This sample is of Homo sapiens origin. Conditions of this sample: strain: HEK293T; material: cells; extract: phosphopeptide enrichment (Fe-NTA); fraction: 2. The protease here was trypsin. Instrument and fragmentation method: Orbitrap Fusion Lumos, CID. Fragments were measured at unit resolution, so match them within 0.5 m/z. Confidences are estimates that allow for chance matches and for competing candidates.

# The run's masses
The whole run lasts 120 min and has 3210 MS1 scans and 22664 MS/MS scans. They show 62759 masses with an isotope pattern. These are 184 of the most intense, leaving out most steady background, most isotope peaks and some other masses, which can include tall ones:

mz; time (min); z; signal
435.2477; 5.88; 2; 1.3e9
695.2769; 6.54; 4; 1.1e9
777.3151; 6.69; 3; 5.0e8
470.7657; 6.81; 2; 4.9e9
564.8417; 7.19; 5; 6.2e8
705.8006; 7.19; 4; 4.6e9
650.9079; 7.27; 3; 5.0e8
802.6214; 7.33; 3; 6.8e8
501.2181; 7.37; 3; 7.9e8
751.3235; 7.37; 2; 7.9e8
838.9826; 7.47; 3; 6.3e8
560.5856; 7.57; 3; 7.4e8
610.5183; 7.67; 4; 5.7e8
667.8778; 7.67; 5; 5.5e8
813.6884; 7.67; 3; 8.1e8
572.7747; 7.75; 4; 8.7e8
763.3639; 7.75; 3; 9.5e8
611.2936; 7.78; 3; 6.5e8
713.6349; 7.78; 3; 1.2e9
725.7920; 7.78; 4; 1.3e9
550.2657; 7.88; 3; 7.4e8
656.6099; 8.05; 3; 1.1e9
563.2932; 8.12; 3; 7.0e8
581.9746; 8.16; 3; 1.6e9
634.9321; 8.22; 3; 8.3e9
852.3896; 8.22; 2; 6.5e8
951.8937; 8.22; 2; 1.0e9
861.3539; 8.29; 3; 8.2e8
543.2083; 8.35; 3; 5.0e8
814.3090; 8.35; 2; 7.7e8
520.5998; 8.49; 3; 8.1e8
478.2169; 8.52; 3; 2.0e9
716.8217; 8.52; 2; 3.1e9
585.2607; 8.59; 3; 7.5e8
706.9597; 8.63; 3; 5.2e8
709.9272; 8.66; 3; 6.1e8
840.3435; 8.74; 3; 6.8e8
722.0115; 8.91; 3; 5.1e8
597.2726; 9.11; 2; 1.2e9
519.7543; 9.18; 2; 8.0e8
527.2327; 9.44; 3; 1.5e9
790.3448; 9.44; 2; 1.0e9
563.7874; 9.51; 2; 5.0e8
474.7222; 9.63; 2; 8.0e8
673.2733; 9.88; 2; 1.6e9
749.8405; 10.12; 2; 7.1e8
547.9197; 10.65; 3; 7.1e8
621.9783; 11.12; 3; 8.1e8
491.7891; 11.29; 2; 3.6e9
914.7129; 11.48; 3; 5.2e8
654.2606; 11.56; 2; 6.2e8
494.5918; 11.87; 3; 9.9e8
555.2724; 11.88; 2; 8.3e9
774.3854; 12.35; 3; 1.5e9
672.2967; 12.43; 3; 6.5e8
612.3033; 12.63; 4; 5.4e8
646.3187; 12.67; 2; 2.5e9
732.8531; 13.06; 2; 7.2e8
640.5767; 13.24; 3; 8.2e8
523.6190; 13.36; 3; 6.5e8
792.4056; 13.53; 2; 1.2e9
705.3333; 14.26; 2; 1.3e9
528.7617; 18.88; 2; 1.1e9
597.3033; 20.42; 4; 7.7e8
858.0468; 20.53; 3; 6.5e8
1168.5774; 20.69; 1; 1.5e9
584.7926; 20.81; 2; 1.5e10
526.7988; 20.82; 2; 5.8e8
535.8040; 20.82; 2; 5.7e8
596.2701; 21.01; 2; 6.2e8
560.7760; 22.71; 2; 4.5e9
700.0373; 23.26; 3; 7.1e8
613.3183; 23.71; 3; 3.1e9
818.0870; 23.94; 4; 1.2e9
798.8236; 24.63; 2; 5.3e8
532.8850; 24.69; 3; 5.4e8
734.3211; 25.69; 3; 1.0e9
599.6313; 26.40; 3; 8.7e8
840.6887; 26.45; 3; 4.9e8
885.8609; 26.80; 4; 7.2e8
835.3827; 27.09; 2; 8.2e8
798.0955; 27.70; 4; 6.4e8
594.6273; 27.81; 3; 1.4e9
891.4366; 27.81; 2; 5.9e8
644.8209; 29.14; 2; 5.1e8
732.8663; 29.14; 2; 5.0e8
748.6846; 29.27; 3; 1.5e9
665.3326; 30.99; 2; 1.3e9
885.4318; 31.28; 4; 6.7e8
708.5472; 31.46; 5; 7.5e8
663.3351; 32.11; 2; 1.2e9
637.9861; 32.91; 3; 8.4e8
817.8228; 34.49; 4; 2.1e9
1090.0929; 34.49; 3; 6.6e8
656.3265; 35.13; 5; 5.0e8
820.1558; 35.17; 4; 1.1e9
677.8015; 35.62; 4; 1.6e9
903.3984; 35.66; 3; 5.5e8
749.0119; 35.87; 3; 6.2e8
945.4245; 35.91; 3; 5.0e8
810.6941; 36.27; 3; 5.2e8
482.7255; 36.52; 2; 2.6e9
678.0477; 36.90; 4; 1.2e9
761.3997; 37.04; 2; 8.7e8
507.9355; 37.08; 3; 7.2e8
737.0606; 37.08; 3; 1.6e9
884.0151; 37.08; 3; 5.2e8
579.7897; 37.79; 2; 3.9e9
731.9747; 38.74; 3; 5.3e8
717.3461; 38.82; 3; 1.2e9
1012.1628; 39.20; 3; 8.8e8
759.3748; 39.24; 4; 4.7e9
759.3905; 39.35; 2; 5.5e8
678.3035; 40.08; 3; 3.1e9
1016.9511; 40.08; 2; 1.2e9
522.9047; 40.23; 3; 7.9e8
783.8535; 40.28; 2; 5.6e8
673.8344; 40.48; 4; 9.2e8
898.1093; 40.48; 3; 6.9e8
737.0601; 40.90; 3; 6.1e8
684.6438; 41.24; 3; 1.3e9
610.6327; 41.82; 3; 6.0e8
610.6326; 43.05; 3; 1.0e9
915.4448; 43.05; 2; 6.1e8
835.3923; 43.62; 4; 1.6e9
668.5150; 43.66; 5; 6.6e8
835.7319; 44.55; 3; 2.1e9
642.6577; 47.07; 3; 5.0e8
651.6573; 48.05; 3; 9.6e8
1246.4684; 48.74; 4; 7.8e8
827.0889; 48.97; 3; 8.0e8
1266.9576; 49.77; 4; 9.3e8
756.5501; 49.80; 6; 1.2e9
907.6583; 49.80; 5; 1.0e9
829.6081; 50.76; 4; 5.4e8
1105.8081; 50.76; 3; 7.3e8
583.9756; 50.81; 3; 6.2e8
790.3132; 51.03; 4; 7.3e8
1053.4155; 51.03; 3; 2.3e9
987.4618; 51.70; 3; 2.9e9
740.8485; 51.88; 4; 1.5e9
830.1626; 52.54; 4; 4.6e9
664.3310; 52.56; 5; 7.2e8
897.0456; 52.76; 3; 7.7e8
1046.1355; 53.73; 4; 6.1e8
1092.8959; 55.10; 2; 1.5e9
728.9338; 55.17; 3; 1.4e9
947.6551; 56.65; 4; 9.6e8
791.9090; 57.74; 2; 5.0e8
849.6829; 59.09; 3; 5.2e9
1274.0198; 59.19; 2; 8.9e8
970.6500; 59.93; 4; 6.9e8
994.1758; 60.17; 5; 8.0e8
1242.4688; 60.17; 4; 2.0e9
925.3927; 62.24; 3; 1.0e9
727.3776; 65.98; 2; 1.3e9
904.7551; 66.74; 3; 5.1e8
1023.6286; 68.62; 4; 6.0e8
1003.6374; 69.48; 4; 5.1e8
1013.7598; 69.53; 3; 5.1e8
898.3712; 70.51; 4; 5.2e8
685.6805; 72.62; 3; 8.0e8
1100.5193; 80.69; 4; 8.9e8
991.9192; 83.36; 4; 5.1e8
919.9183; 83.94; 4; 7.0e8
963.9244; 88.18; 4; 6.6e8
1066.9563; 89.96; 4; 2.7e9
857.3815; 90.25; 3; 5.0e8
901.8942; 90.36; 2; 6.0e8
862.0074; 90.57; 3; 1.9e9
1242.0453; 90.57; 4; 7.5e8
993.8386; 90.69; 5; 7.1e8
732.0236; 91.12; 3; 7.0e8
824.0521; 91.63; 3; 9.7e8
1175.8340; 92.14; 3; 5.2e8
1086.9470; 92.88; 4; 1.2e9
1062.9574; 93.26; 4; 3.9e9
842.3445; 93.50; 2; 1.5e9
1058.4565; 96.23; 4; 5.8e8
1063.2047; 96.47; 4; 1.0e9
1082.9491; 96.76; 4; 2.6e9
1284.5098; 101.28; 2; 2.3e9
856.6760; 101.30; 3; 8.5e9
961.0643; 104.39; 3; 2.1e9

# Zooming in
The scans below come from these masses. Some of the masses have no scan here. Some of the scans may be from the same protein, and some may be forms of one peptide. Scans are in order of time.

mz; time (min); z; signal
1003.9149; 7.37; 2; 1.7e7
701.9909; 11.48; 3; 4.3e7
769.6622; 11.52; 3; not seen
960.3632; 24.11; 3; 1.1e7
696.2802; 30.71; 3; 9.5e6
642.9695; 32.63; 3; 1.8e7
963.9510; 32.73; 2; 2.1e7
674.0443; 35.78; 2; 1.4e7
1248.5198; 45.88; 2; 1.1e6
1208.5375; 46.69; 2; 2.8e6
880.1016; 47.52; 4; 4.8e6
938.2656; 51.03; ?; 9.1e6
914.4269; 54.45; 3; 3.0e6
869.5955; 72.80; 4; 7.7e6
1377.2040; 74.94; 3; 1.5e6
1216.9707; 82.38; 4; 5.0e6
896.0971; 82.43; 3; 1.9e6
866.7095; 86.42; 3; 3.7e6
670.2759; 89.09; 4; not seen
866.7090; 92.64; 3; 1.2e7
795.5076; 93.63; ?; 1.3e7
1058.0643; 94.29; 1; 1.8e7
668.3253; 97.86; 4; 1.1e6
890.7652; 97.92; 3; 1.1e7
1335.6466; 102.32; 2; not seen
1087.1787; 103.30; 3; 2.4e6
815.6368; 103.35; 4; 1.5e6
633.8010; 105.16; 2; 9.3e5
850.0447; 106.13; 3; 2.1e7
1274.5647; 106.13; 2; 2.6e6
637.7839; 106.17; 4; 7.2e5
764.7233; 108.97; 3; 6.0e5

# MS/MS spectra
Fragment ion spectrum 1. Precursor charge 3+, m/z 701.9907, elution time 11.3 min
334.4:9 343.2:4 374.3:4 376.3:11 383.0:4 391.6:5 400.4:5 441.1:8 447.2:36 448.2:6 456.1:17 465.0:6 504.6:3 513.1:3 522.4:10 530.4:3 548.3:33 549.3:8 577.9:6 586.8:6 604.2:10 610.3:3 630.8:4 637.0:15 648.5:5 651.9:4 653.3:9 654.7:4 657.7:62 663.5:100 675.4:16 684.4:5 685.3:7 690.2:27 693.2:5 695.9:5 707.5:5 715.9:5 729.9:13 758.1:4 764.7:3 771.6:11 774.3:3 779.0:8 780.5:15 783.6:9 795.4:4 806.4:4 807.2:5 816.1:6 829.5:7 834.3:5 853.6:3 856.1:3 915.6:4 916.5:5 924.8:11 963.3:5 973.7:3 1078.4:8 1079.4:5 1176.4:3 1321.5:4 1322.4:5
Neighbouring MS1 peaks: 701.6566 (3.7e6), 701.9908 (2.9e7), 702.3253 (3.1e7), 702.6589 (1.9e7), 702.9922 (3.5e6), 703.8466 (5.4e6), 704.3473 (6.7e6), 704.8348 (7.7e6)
First choice: (tmt)-AAS(ph)YTEEDENHTAK(tmt), 65% or (tmt)-AASYT(ph)EEDENHTAK(tmt), 35%
The site of the modification is ambiguous.
Assigned peaks under the best match: 376.3 = y1; 441.1 = b3-H3PO4; 447.2 = y2; 448.2 = y2 M+1; 522.4 = y7 2+ or b7-H2O 2+; 530.4 = y3-H2O; 548.3 = y3; 549.3 = y3 M+1; 586.8 = y8 2+; 604.2 = b4-H3PO4 or b9-H3PO4 2+; 653.3 = b9 2+; 685.3 = y4; 729.9 = b11-H3PO4 2+; 779.0 = b11 2+; 780.5 = b12-H3PO4 2+; 783.6 = y11 2+; 816.1 = b13-H3PO4 2+; 829.5 = b12 2+; 834.3 = b6-H3PO4; 853.6 = y13-H3PO4 2+; 963.3 = b7-H3PO4; 1078.4 = b8-H3PO4; 1079.4 = b8-H3PO4 M+1; 1176.4 = b8; 1321.5 = b10-H3PO4

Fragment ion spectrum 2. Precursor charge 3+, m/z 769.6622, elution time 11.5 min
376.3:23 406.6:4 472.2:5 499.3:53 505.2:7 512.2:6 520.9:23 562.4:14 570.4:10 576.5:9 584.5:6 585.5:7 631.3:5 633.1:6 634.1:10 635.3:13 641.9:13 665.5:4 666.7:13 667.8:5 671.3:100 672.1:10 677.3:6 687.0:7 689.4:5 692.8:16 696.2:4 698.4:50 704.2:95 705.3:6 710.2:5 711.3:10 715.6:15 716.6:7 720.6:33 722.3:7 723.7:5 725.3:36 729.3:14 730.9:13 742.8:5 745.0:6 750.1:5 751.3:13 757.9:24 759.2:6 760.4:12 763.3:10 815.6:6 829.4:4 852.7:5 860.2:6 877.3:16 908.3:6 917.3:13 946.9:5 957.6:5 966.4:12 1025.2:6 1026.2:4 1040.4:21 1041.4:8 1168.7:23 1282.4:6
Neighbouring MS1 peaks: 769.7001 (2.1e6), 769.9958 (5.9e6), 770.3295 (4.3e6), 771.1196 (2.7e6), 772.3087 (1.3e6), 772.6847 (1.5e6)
First choice: (tmt)-NYQQNYQNS(ph)ES(ph)GEK(tmt), 99%
Assigned peaks: 376.3 = y1; 505.2 = y2; 562.4 = y3; 570.4 = y7 2+; 585.5 = y8-H3PO4 2+; 631.3 = y4-H3PO4; 634.1 = y8 2+; 635.3 = b3; 641.9 = b8 2+; 666.7 = y9-H3PO4 2+; 711.3 = y4-H2O; 715.6 = y9 2+; 723.7 = y10-H3PO4 2+; 725.3 = b9 2+; 729.3 = y4; 760.4 = y5-H3PO4; 763.3 = b4; 877.3 = b5; 917.3 = b13-H3PO4 2+; 966.4 = b13 2+; 1025.2 = y6; 1026.2 = y6 M+1; 1040.4 = b6

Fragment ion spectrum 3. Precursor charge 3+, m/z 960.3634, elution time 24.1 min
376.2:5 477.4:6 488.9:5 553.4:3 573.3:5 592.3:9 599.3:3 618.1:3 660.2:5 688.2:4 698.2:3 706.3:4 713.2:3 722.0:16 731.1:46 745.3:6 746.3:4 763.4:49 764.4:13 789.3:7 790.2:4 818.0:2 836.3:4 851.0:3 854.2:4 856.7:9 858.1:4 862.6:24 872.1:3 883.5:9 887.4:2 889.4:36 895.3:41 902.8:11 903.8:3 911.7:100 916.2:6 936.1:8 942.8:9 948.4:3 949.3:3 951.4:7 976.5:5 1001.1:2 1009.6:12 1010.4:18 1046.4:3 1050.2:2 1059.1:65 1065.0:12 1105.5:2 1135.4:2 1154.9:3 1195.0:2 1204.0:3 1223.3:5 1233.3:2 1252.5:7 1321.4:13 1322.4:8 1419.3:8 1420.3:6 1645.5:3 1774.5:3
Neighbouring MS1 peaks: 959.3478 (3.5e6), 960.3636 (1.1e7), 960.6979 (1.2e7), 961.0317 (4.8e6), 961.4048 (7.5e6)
First choice: (tmt)-DDAEES(ph)S(ph)S(ph)EPEEENVGNDTK(tmt), 98%
Assigned peaks: 376.2 = y1; 477.4 = y2; 488.9 = y7 2+; 553.4 = y8 2+; 592.3 = y3; 660.2 = b4; 706.3 = y4; 722.0 = y11-H2O 2+; 731.1 = y11 2+; 745.3 = y5-H2O; 763.4 = y5; 764.4 = y5 M+1; 789.3 = b5; 790.2 = b5 M+1; 976.5 = y7; 1009.6 = b14 2+ or b15-H3PO4 2+; 1059.1 = b15 2+; 1105.5 = y8; 1135.4 = b17-H2O 2+; 1252.5 = b19 2+; 1321.4 = b9-H3PO4; 1322.4 = b9-H3PO4 M+1; 1419.3 = b9; 1420.3 = b9 M+1; 1645.5 = b11; 1774.5 = b12

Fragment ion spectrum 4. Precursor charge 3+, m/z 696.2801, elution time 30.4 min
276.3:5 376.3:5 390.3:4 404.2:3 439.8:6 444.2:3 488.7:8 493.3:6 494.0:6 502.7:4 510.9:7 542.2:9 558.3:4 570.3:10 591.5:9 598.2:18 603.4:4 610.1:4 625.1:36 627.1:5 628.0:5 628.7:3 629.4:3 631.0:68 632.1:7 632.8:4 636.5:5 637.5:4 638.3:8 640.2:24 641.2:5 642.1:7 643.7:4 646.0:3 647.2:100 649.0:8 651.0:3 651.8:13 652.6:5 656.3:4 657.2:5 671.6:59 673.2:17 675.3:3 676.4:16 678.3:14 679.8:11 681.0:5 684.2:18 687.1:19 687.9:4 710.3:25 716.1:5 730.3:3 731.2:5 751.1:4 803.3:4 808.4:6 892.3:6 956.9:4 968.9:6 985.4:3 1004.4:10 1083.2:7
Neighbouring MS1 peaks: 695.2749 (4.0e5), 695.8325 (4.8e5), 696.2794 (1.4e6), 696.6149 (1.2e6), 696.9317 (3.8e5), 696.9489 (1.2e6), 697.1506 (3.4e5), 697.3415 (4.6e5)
First choice: (tmt)-QIVGT(ph)PVNS(ph)EDS(ph)DTR, 85% or (tmt)-QIVGT(ph)PVNS(ph)EDSDT(ph)R, 10% or (tmt)-QIVGT(ph)PVNSEDS(ph)DT(ph)R, 5%
The site of the modification is ambiguous.
Assigned peaks under the best match: 493.3 = y8-H3PO4 2+; 510.9 = b8-H3PO4 2+; 542.2 = y8 2+ or a3; 558.3 = y4; 570.3 = b3; 591.5 = y9 2+ or y10-H3PO4 2+; 640.2 = y10 2+; 673.2 = y5; 710.3 = b5-H3PO4 or y12-H3PO4 2+; 808.4 = b5; 1004.4 = b7; 1083.2 = y8

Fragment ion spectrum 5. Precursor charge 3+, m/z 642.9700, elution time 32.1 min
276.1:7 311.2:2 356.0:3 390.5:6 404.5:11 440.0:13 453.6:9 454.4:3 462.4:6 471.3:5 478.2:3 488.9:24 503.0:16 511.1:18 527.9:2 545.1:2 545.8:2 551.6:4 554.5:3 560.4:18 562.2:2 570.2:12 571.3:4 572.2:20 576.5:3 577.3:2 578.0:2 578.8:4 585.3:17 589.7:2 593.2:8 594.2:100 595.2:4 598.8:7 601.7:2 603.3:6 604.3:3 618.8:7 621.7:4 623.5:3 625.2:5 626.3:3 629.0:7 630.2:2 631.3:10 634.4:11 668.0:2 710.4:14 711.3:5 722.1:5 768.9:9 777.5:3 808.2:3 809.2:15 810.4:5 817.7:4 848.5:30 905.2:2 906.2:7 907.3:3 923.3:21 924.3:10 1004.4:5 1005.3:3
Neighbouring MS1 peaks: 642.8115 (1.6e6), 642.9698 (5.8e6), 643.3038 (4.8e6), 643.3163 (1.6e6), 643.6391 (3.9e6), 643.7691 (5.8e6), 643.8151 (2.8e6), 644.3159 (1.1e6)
Compared with scan 4, this peptide measures about 159.93 Da lighter. Shared peaks include that scan's b3 and b7. Moved by the same mass, divided by the ion's charge: that scan's y8 to 923.3, y10 2+ to 560.4.
First choice: (tmt)-QIVGT(ph)PVNSEDSDTR, 98%
Assigned peaks: 276.1 = y2; 471.3 = b2; 478.2 = y4; 560.4 = y10 2+; 570.2 = b3; 571.3 = b3 M+1; 593.2 = y5; 594.2 = b9-H2O 2+; 601.7 = y11-H3PO4 2+; 603.3 = b9 2+; 618.8 = b10-H3PO4 2+; 710.4 = b5-H3PO4; 711.3 = b5-H3PO4 M+1; 768.9 = b12 2+; 809.2 = y7; 810.4 = y7 M+1; 923.3 = y8; 924.3 = y8 M+1; 1004.4 = b7; 1005.3 = b7 M+1

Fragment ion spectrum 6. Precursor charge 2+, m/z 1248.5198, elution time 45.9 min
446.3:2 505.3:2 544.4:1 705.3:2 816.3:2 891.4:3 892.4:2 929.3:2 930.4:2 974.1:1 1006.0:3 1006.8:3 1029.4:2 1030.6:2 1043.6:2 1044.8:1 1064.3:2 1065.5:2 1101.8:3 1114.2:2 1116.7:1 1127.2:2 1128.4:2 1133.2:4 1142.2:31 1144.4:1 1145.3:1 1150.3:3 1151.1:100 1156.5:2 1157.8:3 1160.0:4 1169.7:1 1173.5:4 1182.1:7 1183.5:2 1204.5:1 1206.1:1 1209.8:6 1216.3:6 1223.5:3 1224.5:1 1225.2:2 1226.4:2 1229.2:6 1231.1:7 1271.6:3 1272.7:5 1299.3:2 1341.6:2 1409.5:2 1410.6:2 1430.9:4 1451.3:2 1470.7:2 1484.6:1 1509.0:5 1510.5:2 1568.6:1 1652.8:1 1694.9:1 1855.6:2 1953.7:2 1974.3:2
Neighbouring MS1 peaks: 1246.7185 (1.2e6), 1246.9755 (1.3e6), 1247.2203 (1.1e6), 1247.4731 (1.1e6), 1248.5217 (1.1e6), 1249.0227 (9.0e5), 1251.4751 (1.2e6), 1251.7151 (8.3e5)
First choice: (tmt)-SEPSGEINIDS(ph)S(ph)GETVGSGER, 65% or (tmt)-SEPSGEINIDS(ph)SGET(ph)VGSGER, 10% or (tmt)-SEPSGEINIDSS(ph)GET(ph)VGSGER, 10% or other, 15%
The site of the modification is ambiguous.
Assigned peaks under the best match: 705.3 = y7; 891.4 = y9; 1156.5 = b9; 1271.6 = b10; 1410.6 = a11

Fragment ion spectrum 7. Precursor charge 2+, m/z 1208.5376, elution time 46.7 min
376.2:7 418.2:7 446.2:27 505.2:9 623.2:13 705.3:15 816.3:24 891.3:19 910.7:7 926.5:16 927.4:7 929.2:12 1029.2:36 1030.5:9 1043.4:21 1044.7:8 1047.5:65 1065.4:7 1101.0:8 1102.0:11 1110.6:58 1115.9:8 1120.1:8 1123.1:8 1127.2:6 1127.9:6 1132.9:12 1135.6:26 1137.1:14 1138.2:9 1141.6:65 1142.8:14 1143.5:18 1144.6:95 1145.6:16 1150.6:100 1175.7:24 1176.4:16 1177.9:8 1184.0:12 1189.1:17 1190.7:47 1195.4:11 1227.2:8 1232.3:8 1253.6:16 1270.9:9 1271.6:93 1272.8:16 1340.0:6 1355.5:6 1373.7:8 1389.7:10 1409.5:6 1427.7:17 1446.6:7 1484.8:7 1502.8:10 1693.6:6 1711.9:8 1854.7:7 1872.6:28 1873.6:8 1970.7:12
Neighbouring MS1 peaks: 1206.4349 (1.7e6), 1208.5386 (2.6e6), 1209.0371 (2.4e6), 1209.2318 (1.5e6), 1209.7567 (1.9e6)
First choice: (tmt)-SEPSGEINIDSS(ph)GETVGSGER, 70% or (tmt)-SEPSGEINIDS(ph)SGETVGSGER, 30%
The site of the modification is ambiguous.
Assigned peaks under the best match: 418.2 = a2; 446.2 = b2; 505.2 = y5; 705.3 = y7; 816.3 = b6; 891.3 = y9; 1043.4 = b8; 1047.5 = y11-H3PO4; 1253.6 = b10-H2O; 1271.6 = b10; 1272.8 = b10 M+1; 1355.5 = y13-H2O; 1373.7 = y13; 1389.7 = y14-H3PO4; 1427.7 = b12-H3PO4; 1484.8 = b13-H3PO4; 1502.8 = y15-H3PO4; 1693.6 = b14-H2O; 1970.7 = y19

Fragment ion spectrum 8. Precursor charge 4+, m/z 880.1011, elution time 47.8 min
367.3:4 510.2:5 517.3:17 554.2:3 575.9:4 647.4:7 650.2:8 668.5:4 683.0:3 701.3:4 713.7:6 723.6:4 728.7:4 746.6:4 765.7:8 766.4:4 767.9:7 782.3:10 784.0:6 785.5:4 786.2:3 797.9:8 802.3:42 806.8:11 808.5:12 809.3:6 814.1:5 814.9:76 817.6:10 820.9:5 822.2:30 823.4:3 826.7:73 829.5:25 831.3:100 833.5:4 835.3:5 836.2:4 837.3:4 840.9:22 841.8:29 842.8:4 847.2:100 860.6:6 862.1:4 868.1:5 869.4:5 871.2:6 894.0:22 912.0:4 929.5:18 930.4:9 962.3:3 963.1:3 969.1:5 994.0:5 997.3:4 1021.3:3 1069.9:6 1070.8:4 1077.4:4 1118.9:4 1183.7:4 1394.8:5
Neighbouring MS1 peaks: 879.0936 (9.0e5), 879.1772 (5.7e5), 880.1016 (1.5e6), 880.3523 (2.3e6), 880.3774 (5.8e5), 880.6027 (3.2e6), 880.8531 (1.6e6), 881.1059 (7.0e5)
First choice: (tmt)-GTEPST(ph)DGET(ph)S(ph)EAESNYSVSEHHDTILR, 45% or (tmt)-GTEPS(ph)TDGET(ph)S(ph)EAESNYSVSEHHDTILR, 30% or (tmt)-GTEPS(ph)T(ph)DGETS(ph)EAESNYSVSEHHDTILR, 10% or other, 15%
The site of the modification is ambiguous.
Assigned peaks under the best match: 517.3 = b3; 701.3 = b5; 808.5 = y21-H3PO4 3+; 817.6 = b13-H3PO4 2+; 822.2 = y20 3+; 829.5 = y14 2+; 831.3 = b12 2+; 894.0 = y15 2+; 929.5 = y16 2+; 994.0 = y17 2+; 997.3 = b7

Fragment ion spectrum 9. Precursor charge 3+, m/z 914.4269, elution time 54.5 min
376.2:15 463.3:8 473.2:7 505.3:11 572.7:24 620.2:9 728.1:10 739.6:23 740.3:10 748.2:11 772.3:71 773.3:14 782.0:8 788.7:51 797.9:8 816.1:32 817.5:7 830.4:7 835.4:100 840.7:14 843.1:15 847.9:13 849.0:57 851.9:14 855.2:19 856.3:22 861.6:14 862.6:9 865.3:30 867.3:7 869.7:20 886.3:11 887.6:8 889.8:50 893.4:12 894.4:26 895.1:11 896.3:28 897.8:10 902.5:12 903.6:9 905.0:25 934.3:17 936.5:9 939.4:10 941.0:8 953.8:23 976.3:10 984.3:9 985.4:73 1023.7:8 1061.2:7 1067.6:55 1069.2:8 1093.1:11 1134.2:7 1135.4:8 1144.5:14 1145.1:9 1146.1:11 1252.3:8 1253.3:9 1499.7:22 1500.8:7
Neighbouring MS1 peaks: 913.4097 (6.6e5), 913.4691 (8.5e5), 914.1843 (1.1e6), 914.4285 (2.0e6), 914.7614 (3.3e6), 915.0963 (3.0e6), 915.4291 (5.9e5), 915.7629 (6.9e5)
First choice: (tmt)-TPESQPDT(ph)PPGT(ph)PLVSQDEK(tmt), 98%
Assigned peaks: 376.2 = y1; 505.3 = y2; 620.2 = y3; 740.3 = y11 2+; 748.2 = y4; 772.3 = b5; 773.3 = b5 M+1; 788.7 = y12 2+; 817.5 = y5-H2O; 830.4 = y13-H3PO4 2+; 835.4 = y5; 847.9 = b13 2+; 855.2 = b14-H3PO4 2+; 905.0 = b15-H3PO4 2+; 934.3 = y6; 953.8 = b15 2+; 984.3 = b7; 985.4 = y15 2+; 1061.2 = b17 2+; 1067.6 = b8-H3PO4; 1093.1 = y17 2+; 1134.2 = b19-H3PO4 2+; 1144.5 = y8; 1499.7 = b12-H3PO4; 1500.8 = b12-H3PO4 M+1

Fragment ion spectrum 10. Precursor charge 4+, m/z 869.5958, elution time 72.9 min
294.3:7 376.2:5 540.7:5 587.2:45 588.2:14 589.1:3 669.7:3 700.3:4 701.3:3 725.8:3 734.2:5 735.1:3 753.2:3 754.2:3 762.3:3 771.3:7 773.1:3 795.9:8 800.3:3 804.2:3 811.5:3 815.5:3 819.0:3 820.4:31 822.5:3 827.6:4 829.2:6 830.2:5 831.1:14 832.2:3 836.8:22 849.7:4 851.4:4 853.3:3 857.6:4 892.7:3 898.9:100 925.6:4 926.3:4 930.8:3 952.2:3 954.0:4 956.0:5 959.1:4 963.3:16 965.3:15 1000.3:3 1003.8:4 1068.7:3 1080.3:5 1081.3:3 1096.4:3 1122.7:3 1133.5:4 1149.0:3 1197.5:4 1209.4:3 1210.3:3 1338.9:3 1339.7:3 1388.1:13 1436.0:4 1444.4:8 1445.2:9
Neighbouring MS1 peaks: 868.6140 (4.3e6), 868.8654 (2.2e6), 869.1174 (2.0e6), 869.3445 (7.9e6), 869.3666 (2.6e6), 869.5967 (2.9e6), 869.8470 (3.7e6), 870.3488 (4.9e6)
First choice: (tmt)-YDTNNNEEEEGEQFDFDS(ph)GDEIPEADR with an M+2 precursor, 75% or (tmt)-YDTNNNEEEEGEQ(deam)FDFDS(ph)GDEIPEADR with an M+1 precursor, 5% or other, 20%
The extra dalton could be deamidation or an isotope peak.
Assigned peaks under the best match: 587.2 = y5; 588.2 = y5 M+1; 700.3 = y6; 773.1 = y13 2+; 820.4 = b5-NH3; 829.2 = y7; 965.3 = b14 2+; 1003.8 = y17 2+; 1080.3 = b7; 1081.3 = b7 M+1; 1197.5 = y20 2+; 1209.4 = b8; 1210.3 = b8 M+1

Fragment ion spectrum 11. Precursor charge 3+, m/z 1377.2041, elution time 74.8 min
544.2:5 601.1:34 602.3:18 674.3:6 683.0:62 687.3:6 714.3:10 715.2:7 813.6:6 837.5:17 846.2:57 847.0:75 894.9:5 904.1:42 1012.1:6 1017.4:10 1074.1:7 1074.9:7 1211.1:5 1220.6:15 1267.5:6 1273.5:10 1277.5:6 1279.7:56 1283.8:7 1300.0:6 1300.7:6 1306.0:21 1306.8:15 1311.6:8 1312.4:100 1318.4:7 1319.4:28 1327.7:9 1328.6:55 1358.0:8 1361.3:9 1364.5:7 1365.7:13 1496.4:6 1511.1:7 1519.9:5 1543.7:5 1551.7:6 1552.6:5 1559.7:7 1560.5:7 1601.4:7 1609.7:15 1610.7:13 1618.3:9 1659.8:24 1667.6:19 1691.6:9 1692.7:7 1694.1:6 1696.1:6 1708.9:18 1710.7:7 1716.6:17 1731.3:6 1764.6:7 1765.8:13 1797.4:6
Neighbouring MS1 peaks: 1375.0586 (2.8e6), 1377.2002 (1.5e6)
First choice: (tmt)-AAGDS(ph)GEDS(ph)DDS(ph)DYENLIDPTEPSNSEYSHSK(tmt), 75% or (tmt)-AAGDS(ph)GEDS(ph)DDSDY(ph)ENLIDPTEPSNSEYSHSK(tmt), 10% or other, 15%
The site of the modification is ambiguous.
Assigned peaks under the best match: 544.2 = b4; 683.0 = y10 2+; 687.3 = y4; 904.1 = y14 2+; 1017.4 = y16 2+; 1074.1 = y17 2+; 1267.5 = y9; 1311.6 = b11-H3PO4; 1312.4 = y21-H3PO4 2+; 1319.4 = b21 2+; 1361.3 = y21 2+; 1559.7 = y24 2+; 1691.6 = y13 or b13; 1716.6 = b29-H3PO4 2+; 1765.8 = b29 2+

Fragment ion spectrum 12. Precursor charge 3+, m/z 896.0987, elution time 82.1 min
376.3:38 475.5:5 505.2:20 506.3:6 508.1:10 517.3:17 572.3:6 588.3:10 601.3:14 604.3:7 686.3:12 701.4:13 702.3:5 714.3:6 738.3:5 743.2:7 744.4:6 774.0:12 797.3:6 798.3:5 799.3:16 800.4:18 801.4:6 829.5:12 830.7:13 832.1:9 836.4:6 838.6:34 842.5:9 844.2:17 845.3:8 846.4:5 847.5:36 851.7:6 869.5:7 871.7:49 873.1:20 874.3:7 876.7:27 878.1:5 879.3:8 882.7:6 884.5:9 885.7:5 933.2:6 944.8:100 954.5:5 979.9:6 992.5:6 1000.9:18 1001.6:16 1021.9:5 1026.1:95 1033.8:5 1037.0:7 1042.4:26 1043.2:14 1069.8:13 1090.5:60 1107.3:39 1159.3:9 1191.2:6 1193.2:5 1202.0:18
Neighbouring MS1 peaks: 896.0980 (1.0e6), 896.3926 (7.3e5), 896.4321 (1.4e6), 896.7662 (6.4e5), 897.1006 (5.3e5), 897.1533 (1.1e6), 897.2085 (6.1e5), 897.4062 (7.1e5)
First choice: (tmt)-SEAPETPM(ox)EEEAELVLT(ph)EK(tmt), 99%
Assigned peaks: 376.3 = y1; 505.2 = y2; 517.3 = b3; 588.3 = y3-H3PO4; 686.3 = y3; 701.4 = y4-H3PO4; 702.3 = y4-H3PO4 M+1; 738.3 = b11 2+; 743.2 = b5; 774.0 = b12 2+; 799.3 = y4; 800.4 = y5-H3PO4 or y11 2+; 829.5 = b13-H2O 2+; 838.6 = b13 2+; 844.2 = b6; 845.3 = b6 M+1; 873.1 = y13-H3PO4 2+ or y12 2+; 944.8 = b15 2+; 1000.9 = b16 2+; 1042.4 = b17-H3PO4 2+ or y7-H3PO4; 1107.3 = b18-H3PO4 2+

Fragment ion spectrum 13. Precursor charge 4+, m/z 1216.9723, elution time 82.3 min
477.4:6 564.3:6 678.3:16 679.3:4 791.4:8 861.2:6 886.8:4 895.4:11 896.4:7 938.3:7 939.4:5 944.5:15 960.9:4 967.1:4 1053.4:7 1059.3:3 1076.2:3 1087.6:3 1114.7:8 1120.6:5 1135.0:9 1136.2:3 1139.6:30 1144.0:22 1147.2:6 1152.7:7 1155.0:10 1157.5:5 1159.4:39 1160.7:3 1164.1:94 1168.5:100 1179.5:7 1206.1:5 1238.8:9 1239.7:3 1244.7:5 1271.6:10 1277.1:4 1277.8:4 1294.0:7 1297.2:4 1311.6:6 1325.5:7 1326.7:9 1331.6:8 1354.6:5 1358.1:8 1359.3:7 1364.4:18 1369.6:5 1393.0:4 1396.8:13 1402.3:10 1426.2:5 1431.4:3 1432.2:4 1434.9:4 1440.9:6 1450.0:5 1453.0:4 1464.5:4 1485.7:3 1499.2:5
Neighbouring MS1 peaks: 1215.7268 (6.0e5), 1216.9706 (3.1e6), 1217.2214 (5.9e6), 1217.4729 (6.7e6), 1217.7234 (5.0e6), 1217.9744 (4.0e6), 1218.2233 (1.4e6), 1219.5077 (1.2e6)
First choice: (tmt)-EEEEDEK(tmt)S(ph)EEDSS(ph)DHDENEDEFS(ph)DEEDFLNSTK(tmt), 50% or (tmt)-EEEEDEK(tmt)S(ph)EEDS(ph)SDHDENEDEFS(ph)DEEDFLNSTK(tmt), 30% or (tmt)-EEEEDEK(tmt)S(ph)EEDS(ph)S(ph)DHDENEDEFSDEEDFLNSTK(tmt), 10%
The site of the modification is ambiguous.
Assigned peaks under the best match: 477.4 = y2; 564.3 = y3; 678.3 = y4; 679.3 = y4 M+1; 791.4 = y5; 861.2 = b5; 895.4 = b11-H3PO4 2+; 944.5 = b11 2+; 1053.4 = y7; 1206.1 = b16-H3PO4 2+; 1238.8 = b26-H3PO4 3+; 1271.6 = b26 3+; 1311.6 = y9; 1396.8 = b29 3+

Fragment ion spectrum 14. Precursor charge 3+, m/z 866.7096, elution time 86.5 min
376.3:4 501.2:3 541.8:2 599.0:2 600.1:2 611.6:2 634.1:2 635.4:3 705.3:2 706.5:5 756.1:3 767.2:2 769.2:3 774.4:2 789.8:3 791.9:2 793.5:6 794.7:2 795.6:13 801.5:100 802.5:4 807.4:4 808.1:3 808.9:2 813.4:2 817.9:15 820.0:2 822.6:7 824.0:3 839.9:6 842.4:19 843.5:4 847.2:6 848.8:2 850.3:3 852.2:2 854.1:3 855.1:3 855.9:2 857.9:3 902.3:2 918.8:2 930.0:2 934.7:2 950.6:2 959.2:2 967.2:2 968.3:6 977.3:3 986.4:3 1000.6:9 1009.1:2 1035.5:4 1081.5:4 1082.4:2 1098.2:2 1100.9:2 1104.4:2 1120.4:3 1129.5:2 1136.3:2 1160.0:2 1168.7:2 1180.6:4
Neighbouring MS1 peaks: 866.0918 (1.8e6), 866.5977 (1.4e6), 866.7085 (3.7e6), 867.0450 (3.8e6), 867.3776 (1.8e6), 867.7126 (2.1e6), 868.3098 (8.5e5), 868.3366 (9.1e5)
First choice: (tmt)-ESYTEEIVS(ph)EAESHVSGIS(ph)R, 35% or (tmt)-ESYTEEIVS(ph)EAESHVS(ph)GISR, 30% or (tmt)-ESYTEEIVSEAES(ph)HVSGIS(ph)R, 5% or (tmt)-ESYTEEIVSEAES(ph)HVS(ph)GISR, 5% or other, 25%
The site of the modification is ambiguous.
Assigned peaks under the best match: 501.2 = y5-H3PO4; 774.4 = b11 2+; 968.3 = b6; 1000.6 = b15 2+; 1081.5 = b7; 1082.4 = b7 M+1; 1180.6 = b8

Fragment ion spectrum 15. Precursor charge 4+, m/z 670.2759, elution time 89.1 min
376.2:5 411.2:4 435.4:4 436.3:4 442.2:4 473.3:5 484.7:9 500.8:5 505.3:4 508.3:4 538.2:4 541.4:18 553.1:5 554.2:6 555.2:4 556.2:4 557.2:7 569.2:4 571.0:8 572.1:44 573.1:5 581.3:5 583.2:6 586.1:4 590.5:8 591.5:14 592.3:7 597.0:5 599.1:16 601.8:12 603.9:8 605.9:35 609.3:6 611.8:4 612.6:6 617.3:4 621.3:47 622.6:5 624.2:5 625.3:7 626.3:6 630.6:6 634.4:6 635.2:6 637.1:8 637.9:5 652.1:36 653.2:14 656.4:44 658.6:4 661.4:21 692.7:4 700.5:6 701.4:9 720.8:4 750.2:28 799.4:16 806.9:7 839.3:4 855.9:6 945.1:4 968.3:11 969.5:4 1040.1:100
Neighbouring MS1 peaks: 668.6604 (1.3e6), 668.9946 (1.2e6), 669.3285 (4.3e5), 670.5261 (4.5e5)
First choice: (tmt)-ESYTEEIVS(ph)EAES(ph)HVSGIS(ph)R, 40% or (tmt)-ESYTEEIVS(ph)EAES(ph)HVS(ph)GISR, 30% or (tmt)-ESYTEEIVS(ph)EAESHVS(ph)GIS(ph)R, 10% or other, 20%
The site of the modification is ambiguous.
Assigned peaks under the best match: 484.7 = b6 2+; 541.4 = b7 2+; 599.1 = y5; 601.8 = y10 2+; 609.3 = b3; 750.2 = y12 2+ or y13-H3PO4 2+; 799.4 = y13 2+; 839.3 = b5; 855.9 = y14 2+; 968.3 = b6; 969.5 = b6 M+1; 1040.1 = b15 2+

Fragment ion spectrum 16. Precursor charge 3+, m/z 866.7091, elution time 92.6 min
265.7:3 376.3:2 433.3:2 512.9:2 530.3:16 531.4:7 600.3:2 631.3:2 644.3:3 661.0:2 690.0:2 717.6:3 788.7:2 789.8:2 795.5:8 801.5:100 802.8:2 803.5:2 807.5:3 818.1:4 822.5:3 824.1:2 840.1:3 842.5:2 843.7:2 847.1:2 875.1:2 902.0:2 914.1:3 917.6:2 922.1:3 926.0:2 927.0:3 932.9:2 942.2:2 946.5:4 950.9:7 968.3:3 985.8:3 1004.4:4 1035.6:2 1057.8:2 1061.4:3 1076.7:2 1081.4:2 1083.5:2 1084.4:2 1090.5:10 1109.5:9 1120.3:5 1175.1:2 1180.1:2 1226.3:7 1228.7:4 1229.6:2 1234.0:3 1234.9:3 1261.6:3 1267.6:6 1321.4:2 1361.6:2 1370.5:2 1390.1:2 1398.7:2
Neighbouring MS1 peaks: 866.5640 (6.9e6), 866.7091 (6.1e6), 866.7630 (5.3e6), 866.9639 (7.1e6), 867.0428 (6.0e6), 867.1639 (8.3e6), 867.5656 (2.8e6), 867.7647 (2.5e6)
First choice: (tmt)-ESYTEEIVS(ph)EAESHVS(ph)GISR, 40% or (tmt)-ESYTEEIVS(ph)EAESHVSGIS(ph)R, 40% or other, 20%
The site of the modification is ambiguous.
Assigned peaks under the best match: 600.3 = y6-H3PO4; 661.0 = y12-H3PO4 2+; 789.8 = b12-H3PO4 2+; 946.5 = y17-H3PO4 2+; 950.9 = b14 2+; 968.3 = b6; 1081.4 = b7

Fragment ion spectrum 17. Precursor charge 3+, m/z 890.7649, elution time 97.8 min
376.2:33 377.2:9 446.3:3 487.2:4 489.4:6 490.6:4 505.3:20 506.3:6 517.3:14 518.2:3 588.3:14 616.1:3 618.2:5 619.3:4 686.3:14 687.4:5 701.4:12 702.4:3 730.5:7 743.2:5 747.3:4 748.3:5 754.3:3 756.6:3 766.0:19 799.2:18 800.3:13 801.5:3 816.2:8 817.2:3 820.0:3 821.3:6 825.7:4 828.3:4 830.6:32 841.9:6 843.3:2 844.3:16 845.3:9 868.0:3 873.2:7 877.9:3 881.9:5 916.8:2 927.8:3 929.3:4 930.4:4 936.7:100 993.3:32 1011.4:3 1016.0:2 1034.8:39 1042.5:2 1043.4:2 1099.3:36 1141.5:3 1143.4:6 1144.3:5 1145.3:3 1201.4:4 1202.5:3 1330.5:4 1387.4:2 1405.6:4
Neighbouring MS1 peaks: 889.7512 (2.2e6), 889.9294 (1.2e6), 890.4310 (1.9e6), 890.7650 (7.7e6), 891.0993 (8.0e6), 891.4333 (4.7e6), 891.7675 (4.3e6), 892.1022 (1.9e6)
Against scan 12, the neutral mass is about 16.00 Da lighter. Shared peaks include scan 12's b3, b6, y1, y2 and y3. Shifted by that mass, divided by the ion's charge: that scan's b11 2+ to 730.5, b12 2+ to 766.0, b13 2+ to 830.6, b15 2+ to 936.7, b16 2+ to 993.3.
First choice: (tmt)-SEAPETPMEEEAELVLT(ph)EK(tmt), 99%
Assigned peaks: 376.2 = y1; 377.2 = y1 M+1; 446.3 = b2; 505.3 = y2; 517.3 = b3; 518.2 = b3 M+1; 588.3 = y3-H3PO4; 686.3 = y3; 687.4 = y3 M+1; 701.4 = y4-H3PO4; 702.4 = y4-H3PO4 M+1; 730.5 = b11 2+; 766.0 = b12 2+; 821.3 = b13-H2O 2+; 830.6 = b13 2+; 844.3 = b6; 845.3 = b6 M+1; 877.9 = b14-H2O 2+; 936.7 = b15 2+; 993.3 = b16 2+; 1034.8 = b17-H3PO4 2+; 1099.3 = b18-H3PO4 2+; 1330.5 = b10

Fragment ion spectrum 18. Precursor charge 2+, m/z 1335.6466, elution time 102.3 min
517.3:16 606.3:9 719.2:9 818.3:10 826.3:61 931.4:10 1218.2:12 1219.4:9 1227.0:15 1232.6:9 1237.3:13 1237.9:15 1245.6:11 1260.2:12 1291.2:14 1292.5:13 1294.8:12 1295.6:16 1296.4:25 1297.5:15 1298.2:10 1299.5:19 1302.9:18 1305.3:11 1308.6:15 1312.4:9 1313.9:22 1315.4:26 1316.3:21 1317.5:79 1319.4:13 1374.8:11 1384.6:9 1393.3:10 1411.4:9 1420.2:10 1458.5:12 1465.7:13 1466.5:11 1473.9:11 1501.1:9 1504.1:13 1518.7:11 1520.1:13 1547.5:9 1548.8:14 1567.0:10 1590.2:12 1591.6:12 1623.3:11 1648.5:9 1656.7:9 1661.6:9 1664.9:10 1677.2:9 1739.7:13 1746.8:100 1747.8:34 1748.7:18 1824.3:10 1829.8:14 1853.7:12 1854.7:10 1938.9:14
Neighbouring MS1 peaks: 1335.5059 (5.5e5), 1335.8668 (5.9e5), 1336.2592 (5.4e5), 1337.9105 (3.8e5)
First choice: (tmt)-SEAPET(ph)PMEEEAELVLTEK(tmt), 95%
Assigned peaks: 517.3 = b3; 606.3 = y3; 719.2 = y4; 818.3 = y5; 826.3 = b6-H3PO4; 931.4 = y6; 1518.7 = y11; 1739.7 = b13; 1746.8 = y13; 1747.8 = y13 M+1; 1829.8 = y14-H3PO4

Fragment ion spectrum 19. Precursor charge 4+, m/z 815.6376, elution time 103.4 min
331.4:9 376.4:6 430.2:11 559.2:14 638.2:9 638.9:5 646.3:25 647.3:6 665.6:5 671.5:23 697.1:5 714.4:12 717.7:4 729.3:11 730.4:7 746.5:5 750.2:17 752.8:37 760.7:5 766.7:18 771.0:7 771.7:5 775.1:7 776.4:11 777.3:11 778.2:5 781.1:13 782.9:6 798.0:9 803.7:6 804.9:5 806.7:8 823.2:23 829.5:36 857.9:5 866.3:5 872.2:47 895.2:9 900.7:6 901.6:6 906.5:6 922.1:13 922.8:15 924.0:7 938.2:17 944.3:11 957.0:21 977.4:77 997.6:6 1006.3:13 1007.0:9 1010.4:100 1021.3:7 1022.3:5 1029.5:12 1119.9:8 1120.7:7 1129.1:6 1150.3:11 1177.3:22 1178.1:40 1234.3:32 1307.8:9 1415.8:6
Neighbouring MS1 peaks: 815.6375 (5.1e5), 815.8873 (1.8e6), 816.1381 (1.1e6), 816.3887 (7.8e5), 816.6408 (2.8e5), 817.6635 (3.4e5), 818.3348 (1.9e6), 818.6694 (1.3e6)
First choice: (tmt)-QPEK(tmt)EEEEEAGES(ph)VEDIFSEVVGR, 99%
Assigned peaks: 430.2 = y4; 559.2 = y5; 646.3 = y6; 647.3 = y6 M+1; 729.3 = b8 2+; 752.8 = y14-H3PO4 2+; 776.4 = y7-NH3; 829.5 = b10 2+; 857.9 = b11 2+; 906.5 = y8; 922.8 = b12 2+; 957.0 = b13-H3PO4 2+; 1006.3 = b13 2+ or b14-H3PO4 2+; 1021.3 = y9; 1022.3 = y9 M+1; 1119.9 = b15 2+; 1150.3 = y10; 1177.3 = b16 2+; 1234.3 = b17 2+; 1307.8 = b18 2+

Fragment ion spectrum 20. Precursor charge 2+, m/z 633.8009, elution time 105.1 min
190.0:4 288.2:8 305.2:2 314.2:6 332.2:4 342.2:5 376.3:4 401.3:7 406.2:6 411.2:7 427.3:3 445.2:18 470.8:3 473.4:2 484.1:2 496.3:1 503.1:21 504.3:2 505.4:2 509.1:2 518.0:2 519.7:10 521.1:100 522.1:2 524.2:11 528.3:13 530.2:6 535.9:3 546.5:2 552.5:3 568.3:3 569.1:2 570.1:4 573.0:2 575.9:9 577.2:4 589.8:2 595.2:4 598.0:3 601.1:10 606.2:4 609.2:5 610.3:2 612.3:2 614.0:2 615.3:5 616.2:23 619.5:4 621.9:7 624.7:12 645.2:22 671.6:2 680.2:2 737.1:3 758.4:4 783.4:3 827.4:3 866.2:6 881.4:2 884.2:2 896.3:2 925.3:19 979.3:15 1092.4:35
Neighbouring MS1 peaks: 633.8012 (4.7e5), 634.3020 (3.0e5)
First choice: (ac)-ADIS(ph)LDELIR, 99%
Assigned peaks: 288.2 = y2; 342.2 = b3; 401.3 = y3; 411.2 = b4-H3PO4; 470.8 = y8-H3PO4 2+; 509.1 = b4; 519.7 = y8 2+; 524.2 = b5-H3PO4; 528.3 = y9-H3PO4 2+; 530.2 = y4; 577.2 = y9 2+; 624.7 = precursor-H2O 2+; 645.2 = y5; 737.1 = b6; 758.4 = y6; 827.4 = y7-H3PO4; 866.2 = b7; 881.4 = b8-H3PO4; 925.3 = y7; 979.3 = b8; 1092.4 = b9

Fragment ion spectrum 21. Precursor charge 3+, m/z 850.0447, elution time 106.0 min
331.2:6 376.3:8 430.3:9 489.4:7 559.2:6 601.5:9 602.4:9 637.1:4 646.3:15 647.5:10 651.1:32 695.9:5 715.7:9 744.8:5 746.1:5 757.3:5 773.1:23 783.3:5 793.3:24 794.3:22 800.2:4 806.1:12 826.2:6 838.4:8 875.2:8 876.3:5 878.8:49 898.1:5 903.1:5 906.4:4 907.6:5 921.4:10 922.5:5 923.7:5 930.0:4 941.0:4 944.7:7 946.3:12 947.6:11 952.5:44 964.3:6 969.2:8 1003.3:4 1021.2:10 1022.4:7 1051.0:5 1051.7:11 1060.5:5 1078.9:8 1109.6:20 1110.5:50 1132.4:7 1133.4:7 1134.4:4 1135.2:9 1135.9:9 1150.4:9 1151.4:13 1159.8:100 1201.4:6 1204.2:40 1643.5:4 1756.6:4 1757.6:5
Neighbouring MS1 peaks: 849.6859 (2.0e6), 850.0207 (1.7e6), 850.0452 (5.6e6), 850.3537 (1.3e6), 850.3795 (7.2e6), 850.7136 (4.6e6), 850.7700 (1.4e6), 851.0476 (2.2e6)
Compared with scan 19, the neutral mass is about 711.41 Da lighter. Recurring here: that scan's y4, y5, y6, y8 and y10. Shifted by that mass, divided by the ion's charge: that scan's b17 2+ to 878.8 (b13 2+ here).
First choice: (tmt)-EEEEEAGES(ph)VEDIFSEVVGR, 99%
Assigned peaks: 430.3 = y4; 559.2 = y5; 601.5 = b9-H3PO4 2+; 646.3 = y6; 651.1 = b10-H3PO4 2+; 715.7 = b11-H3PO4 2+; 746.1 = b4; 773.1 = y13 2+ or b12-H3PO4 2+; 793.3 = y7; 875.2 = b5; 876.3 = b5 M+1; 878.8 = b13 2+; 903.1 = b14-H3PO4 2+; 906.4 = y8; 946.3 = b6; 1003.3 = b7; 1051.0 = b16-H2O 2+; 1109.6 = b17 2+; 1110.5 = b18-H3PO4 2+; 1132.4 = b8; 1133.4 = y10-NH3; 1134.4 = y10-NH3 M+1; 1150.4 = y10; 1201.4 = b9-H3PO4

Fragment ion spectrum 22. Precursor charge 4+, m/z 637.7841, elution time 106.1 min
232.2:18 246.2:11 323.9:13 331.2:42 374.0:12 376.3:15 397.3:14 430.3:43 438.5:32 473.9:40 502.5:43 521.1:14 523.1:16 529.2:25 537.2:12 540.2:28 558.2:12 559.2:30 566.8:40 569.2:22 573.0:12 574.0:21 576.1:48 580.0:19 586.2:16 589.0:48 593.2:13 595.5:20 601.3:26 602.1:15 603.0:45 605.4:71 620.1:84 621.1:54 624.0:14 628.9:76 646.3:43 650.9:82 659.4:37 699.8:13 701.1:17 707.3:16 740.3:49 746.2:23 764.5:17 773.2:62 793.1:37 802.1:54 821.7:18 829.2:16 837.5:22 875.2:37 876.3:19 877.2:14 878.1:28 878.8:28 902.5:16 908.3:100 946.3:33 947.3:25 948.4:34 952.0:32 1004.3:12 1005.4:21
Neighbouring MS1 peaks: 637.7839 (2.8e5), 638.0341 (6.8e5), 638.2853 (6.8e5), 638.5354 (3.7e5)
The same neutral mass as scan 21, in a different charge state and at about the same time. The peaks in common include that scan's b4, b5, b6, b13 2+, y4, y5 and y6.
First choice: (tmt)-EEEEEAGES(ph)VEDIFSEVVGR, 99%
Assigned peaks: 232.2 = y2; 331.2 = y3; 397.3 = y7 2+; 430.3 = y4; 559.2 = y5; 576.1 = y10 2+; 646.3 = y6; 650.9 = b10-H3PO4 2+; 699.8 = b10 2+ or y12-H2O 2+; 746.2 = b4; 764.5 = b11 2+ or y13-H2O 2+; 802.1 = y14 2+; 821.7 = b12 2+; 837.5 = y15 2+; 875.2 = b5; 876.3 = b5 M+1; 878.8 = b13 2+; 946.3 = b6; 947.3 = b6 M+1; 952.0 = b14 2+

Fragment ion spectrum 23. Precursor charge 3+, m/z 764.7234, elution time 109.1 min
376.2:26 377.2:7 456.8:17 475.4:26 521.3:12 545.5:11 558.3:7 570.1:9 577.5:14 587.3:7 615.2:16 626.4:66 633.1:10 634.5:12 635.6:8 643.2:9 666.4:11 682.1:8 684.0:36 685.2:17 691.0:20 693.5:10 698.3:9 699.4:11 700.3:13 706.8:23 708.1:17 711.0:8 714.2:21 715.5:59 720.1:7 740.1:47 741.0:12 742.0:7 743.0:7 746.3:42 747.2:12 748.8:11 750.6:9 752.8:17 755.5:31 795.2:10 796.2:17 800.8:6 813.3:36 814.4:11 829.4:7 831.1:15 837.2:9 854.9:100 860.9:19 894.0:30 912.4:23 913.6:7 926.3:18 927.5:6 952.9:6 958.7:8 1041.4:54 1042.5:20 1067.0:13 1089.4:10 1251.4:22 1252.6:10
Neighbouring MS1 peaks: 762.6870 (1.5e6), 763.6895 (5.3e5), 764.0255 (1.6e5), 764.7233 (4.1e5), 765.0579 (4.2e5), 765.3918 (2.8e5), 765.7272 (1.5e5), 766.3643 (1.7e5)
First choice: (tmt)-ELLEVVEPEVLQDS(ph)LDR, 99%
Assigned peaks: 570.1 = y4; 577.5 = y9 2+ or y10-H3PO4 2+; 587.3 = y5-H3PO4; 626.4 = y10 2+; 634.5 = b9 2+; 684.0 = b10 2+; 691.0 = y11 2+; 714.2 = b4; 740.1 = y12 2+ or b11 2+; 796.2 = y6-NH3; 813.3 = y6 or b5; 912.4 = b6; 913.6 = b6 M+1; 926.3 = y7; 952.9 = b15-H3PO4 2+; 1041.4 = b7; 1042.5 = b7 M+1; 1251.4 = y10; 1252.6 = y10 M+1

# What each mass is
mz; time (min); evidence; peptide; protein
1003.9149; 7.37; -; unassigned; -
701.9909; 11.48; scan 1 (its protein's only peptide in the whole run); (tmt)-AAS(ph)YTEEDENHTAK(tmt) (site uncertain); DSG2 (rests on one peptide)
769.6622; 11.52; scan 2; (tmt)-NYQQNYQNS(ph)ES(ph)GEK(tmt); YBX1
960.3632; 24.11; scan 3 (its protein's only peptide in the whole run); (tmt)-DDAEES(ph)S(ph)S(ph)EPEEENVGNDTK(tmt); GNL2 (rests on one peptide)
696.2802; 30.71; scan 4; (tmt)-QIVGT(ph)PVNS(ph)EDS(ph)DTR (site uncertain); DNTTIP2
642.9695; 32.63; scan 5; (tmt)-QIVGT(ph)PVNSEDSDTR; DNTTIP2
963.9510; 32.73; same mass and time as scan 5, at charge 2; (tmt)-QIVGT(ph)PVNSEDSDTR; DNTTIP2
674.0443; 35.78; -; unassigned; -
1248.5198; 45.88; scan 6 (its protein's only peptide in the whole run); (tmt)-SEPSGEINIDS(ph)S(ph)GETVGSGER (uncertain); NCAPD3, if the peptide is right (rests on one peptide)
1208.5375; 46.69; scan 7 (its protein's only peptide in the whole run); (tmt)-SEPSGEINIDSS(ph)GETVGSGER (site uncertain); NCAPD3 (rests on one peptide)
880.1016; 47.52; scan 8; (tmt)-GTEPST(ph)DGET(ph)S(ph)EAESNYSVSEHHDTILR (site uncertain); DNTTIP2
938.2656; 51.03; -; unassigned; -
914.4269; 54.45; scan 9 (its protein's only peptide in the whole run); (tmt)-TPESQPDT(ph)PPGT(ph)PLVSQDEK(tmt); PNKP (rests on one peptide)
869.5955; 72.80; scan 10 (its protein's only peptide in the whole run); (tmt)-YDTNNNEEEEGEQFDFDS(ph)GDEIPEADR with an M+2 precursor (uncertain); ARHGEF10, if the peptide is right (rests on one peptide)
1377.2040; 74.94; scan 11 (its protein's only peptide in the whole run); (tmt)-AAGDS(ph)GEDS(ph)DDS(ph)DYENLIDPTEPSNSEYSHSK(tmt) (uncertain); ABRAXAS2, if the peptide is right (rests on one peptide)
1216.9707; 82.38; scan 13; (tmt)-EEEEDEK(tmt)S(ph)EEDSS(ph)DHDENEDEFS(ph)DEEDFLNSTK(tmt) (site uncertain); DNTTIP2
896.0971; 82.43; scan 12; (tmt)-SEAPETPM(ox)EEEAELVLT(ph)EK(tmt); RRP12
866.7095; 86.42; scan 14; (tmt)-ESYTEEIVS(ph)EAESHVSGIS(ph)R (only a guess); DNTTIP2, if the peptide is right
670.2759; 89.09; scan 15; (tmt)-ESYTEEIVS(ph)EAES(ph)HVSGIS(ph)R (site uncertain); DNTTIP2
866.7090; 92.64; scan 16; (tmt)-ESYTEEIVS(ph)EAESHVS(ph)GISR (site uncertain); DNTTIP2
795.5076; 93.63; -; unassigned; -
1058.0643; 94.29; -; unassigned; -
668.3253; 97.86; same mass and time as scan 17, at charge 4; (tmt)-SEAPETPMEEEAELVLT(ph)EK(tmt); RRP12
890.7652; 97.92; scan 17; (tmt)-SEAPETPMEEEAELVLT(ph)EK(tmt); RRP12
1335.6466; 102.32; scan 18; (tmt)-SEAPET(ph)PMEEEAELVLTEK(tmt); RRP12
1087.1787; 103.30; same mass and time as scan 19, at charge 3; (tmt)-QPEK(tmt)EEEEEAGES(ph)VEDIFSEVVGR; DDX54
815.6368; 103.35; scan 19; (tmt)-QPEK(tmt)EEEEEAGES(ph)VEDIFSEVVGR; DDX54
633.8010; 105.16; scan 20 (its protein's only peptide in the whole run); (ac)-ADIS(ph)LDELIR; POLDIP3 (rests on one peptide)
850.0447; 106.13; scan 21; (tmt)-EEEEEAGES(ph)VEDIFSEVVGR; DDX54
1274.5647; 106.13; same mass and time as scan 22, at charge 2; (tmt)-EEEEEAGES(ph)VEDIFSEVVGR; DDX54
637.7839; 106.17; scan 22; (tmt)-EEEEEAGES(ph)VEDIFSEVVGR; DDX54
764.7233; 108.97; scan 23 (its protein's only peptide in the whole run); (tmt)-ELLEVVEPEVLQDS(ph)LDR; NBPF8 (or a close relative) (rests on one peptide)

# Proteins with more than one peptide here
- Scans 4, 5, 8, 13, 15 and 16: 4 peptides of Deoxynucleotidyltransferase terminal-interacting protein 2 (DNTTIP2, Q5QJE6). These scans cover residues 78-105, 133-152, 228-242 and 521-553 of its 756 residues. Scan 14 may belong here too.
- Scans 19, 21 and 22: 2 peptides of ATP-dependent RNA helicase DDX54 (DDX54, Q8TDD1). These scans cover residues 632-655 of its 881 residues.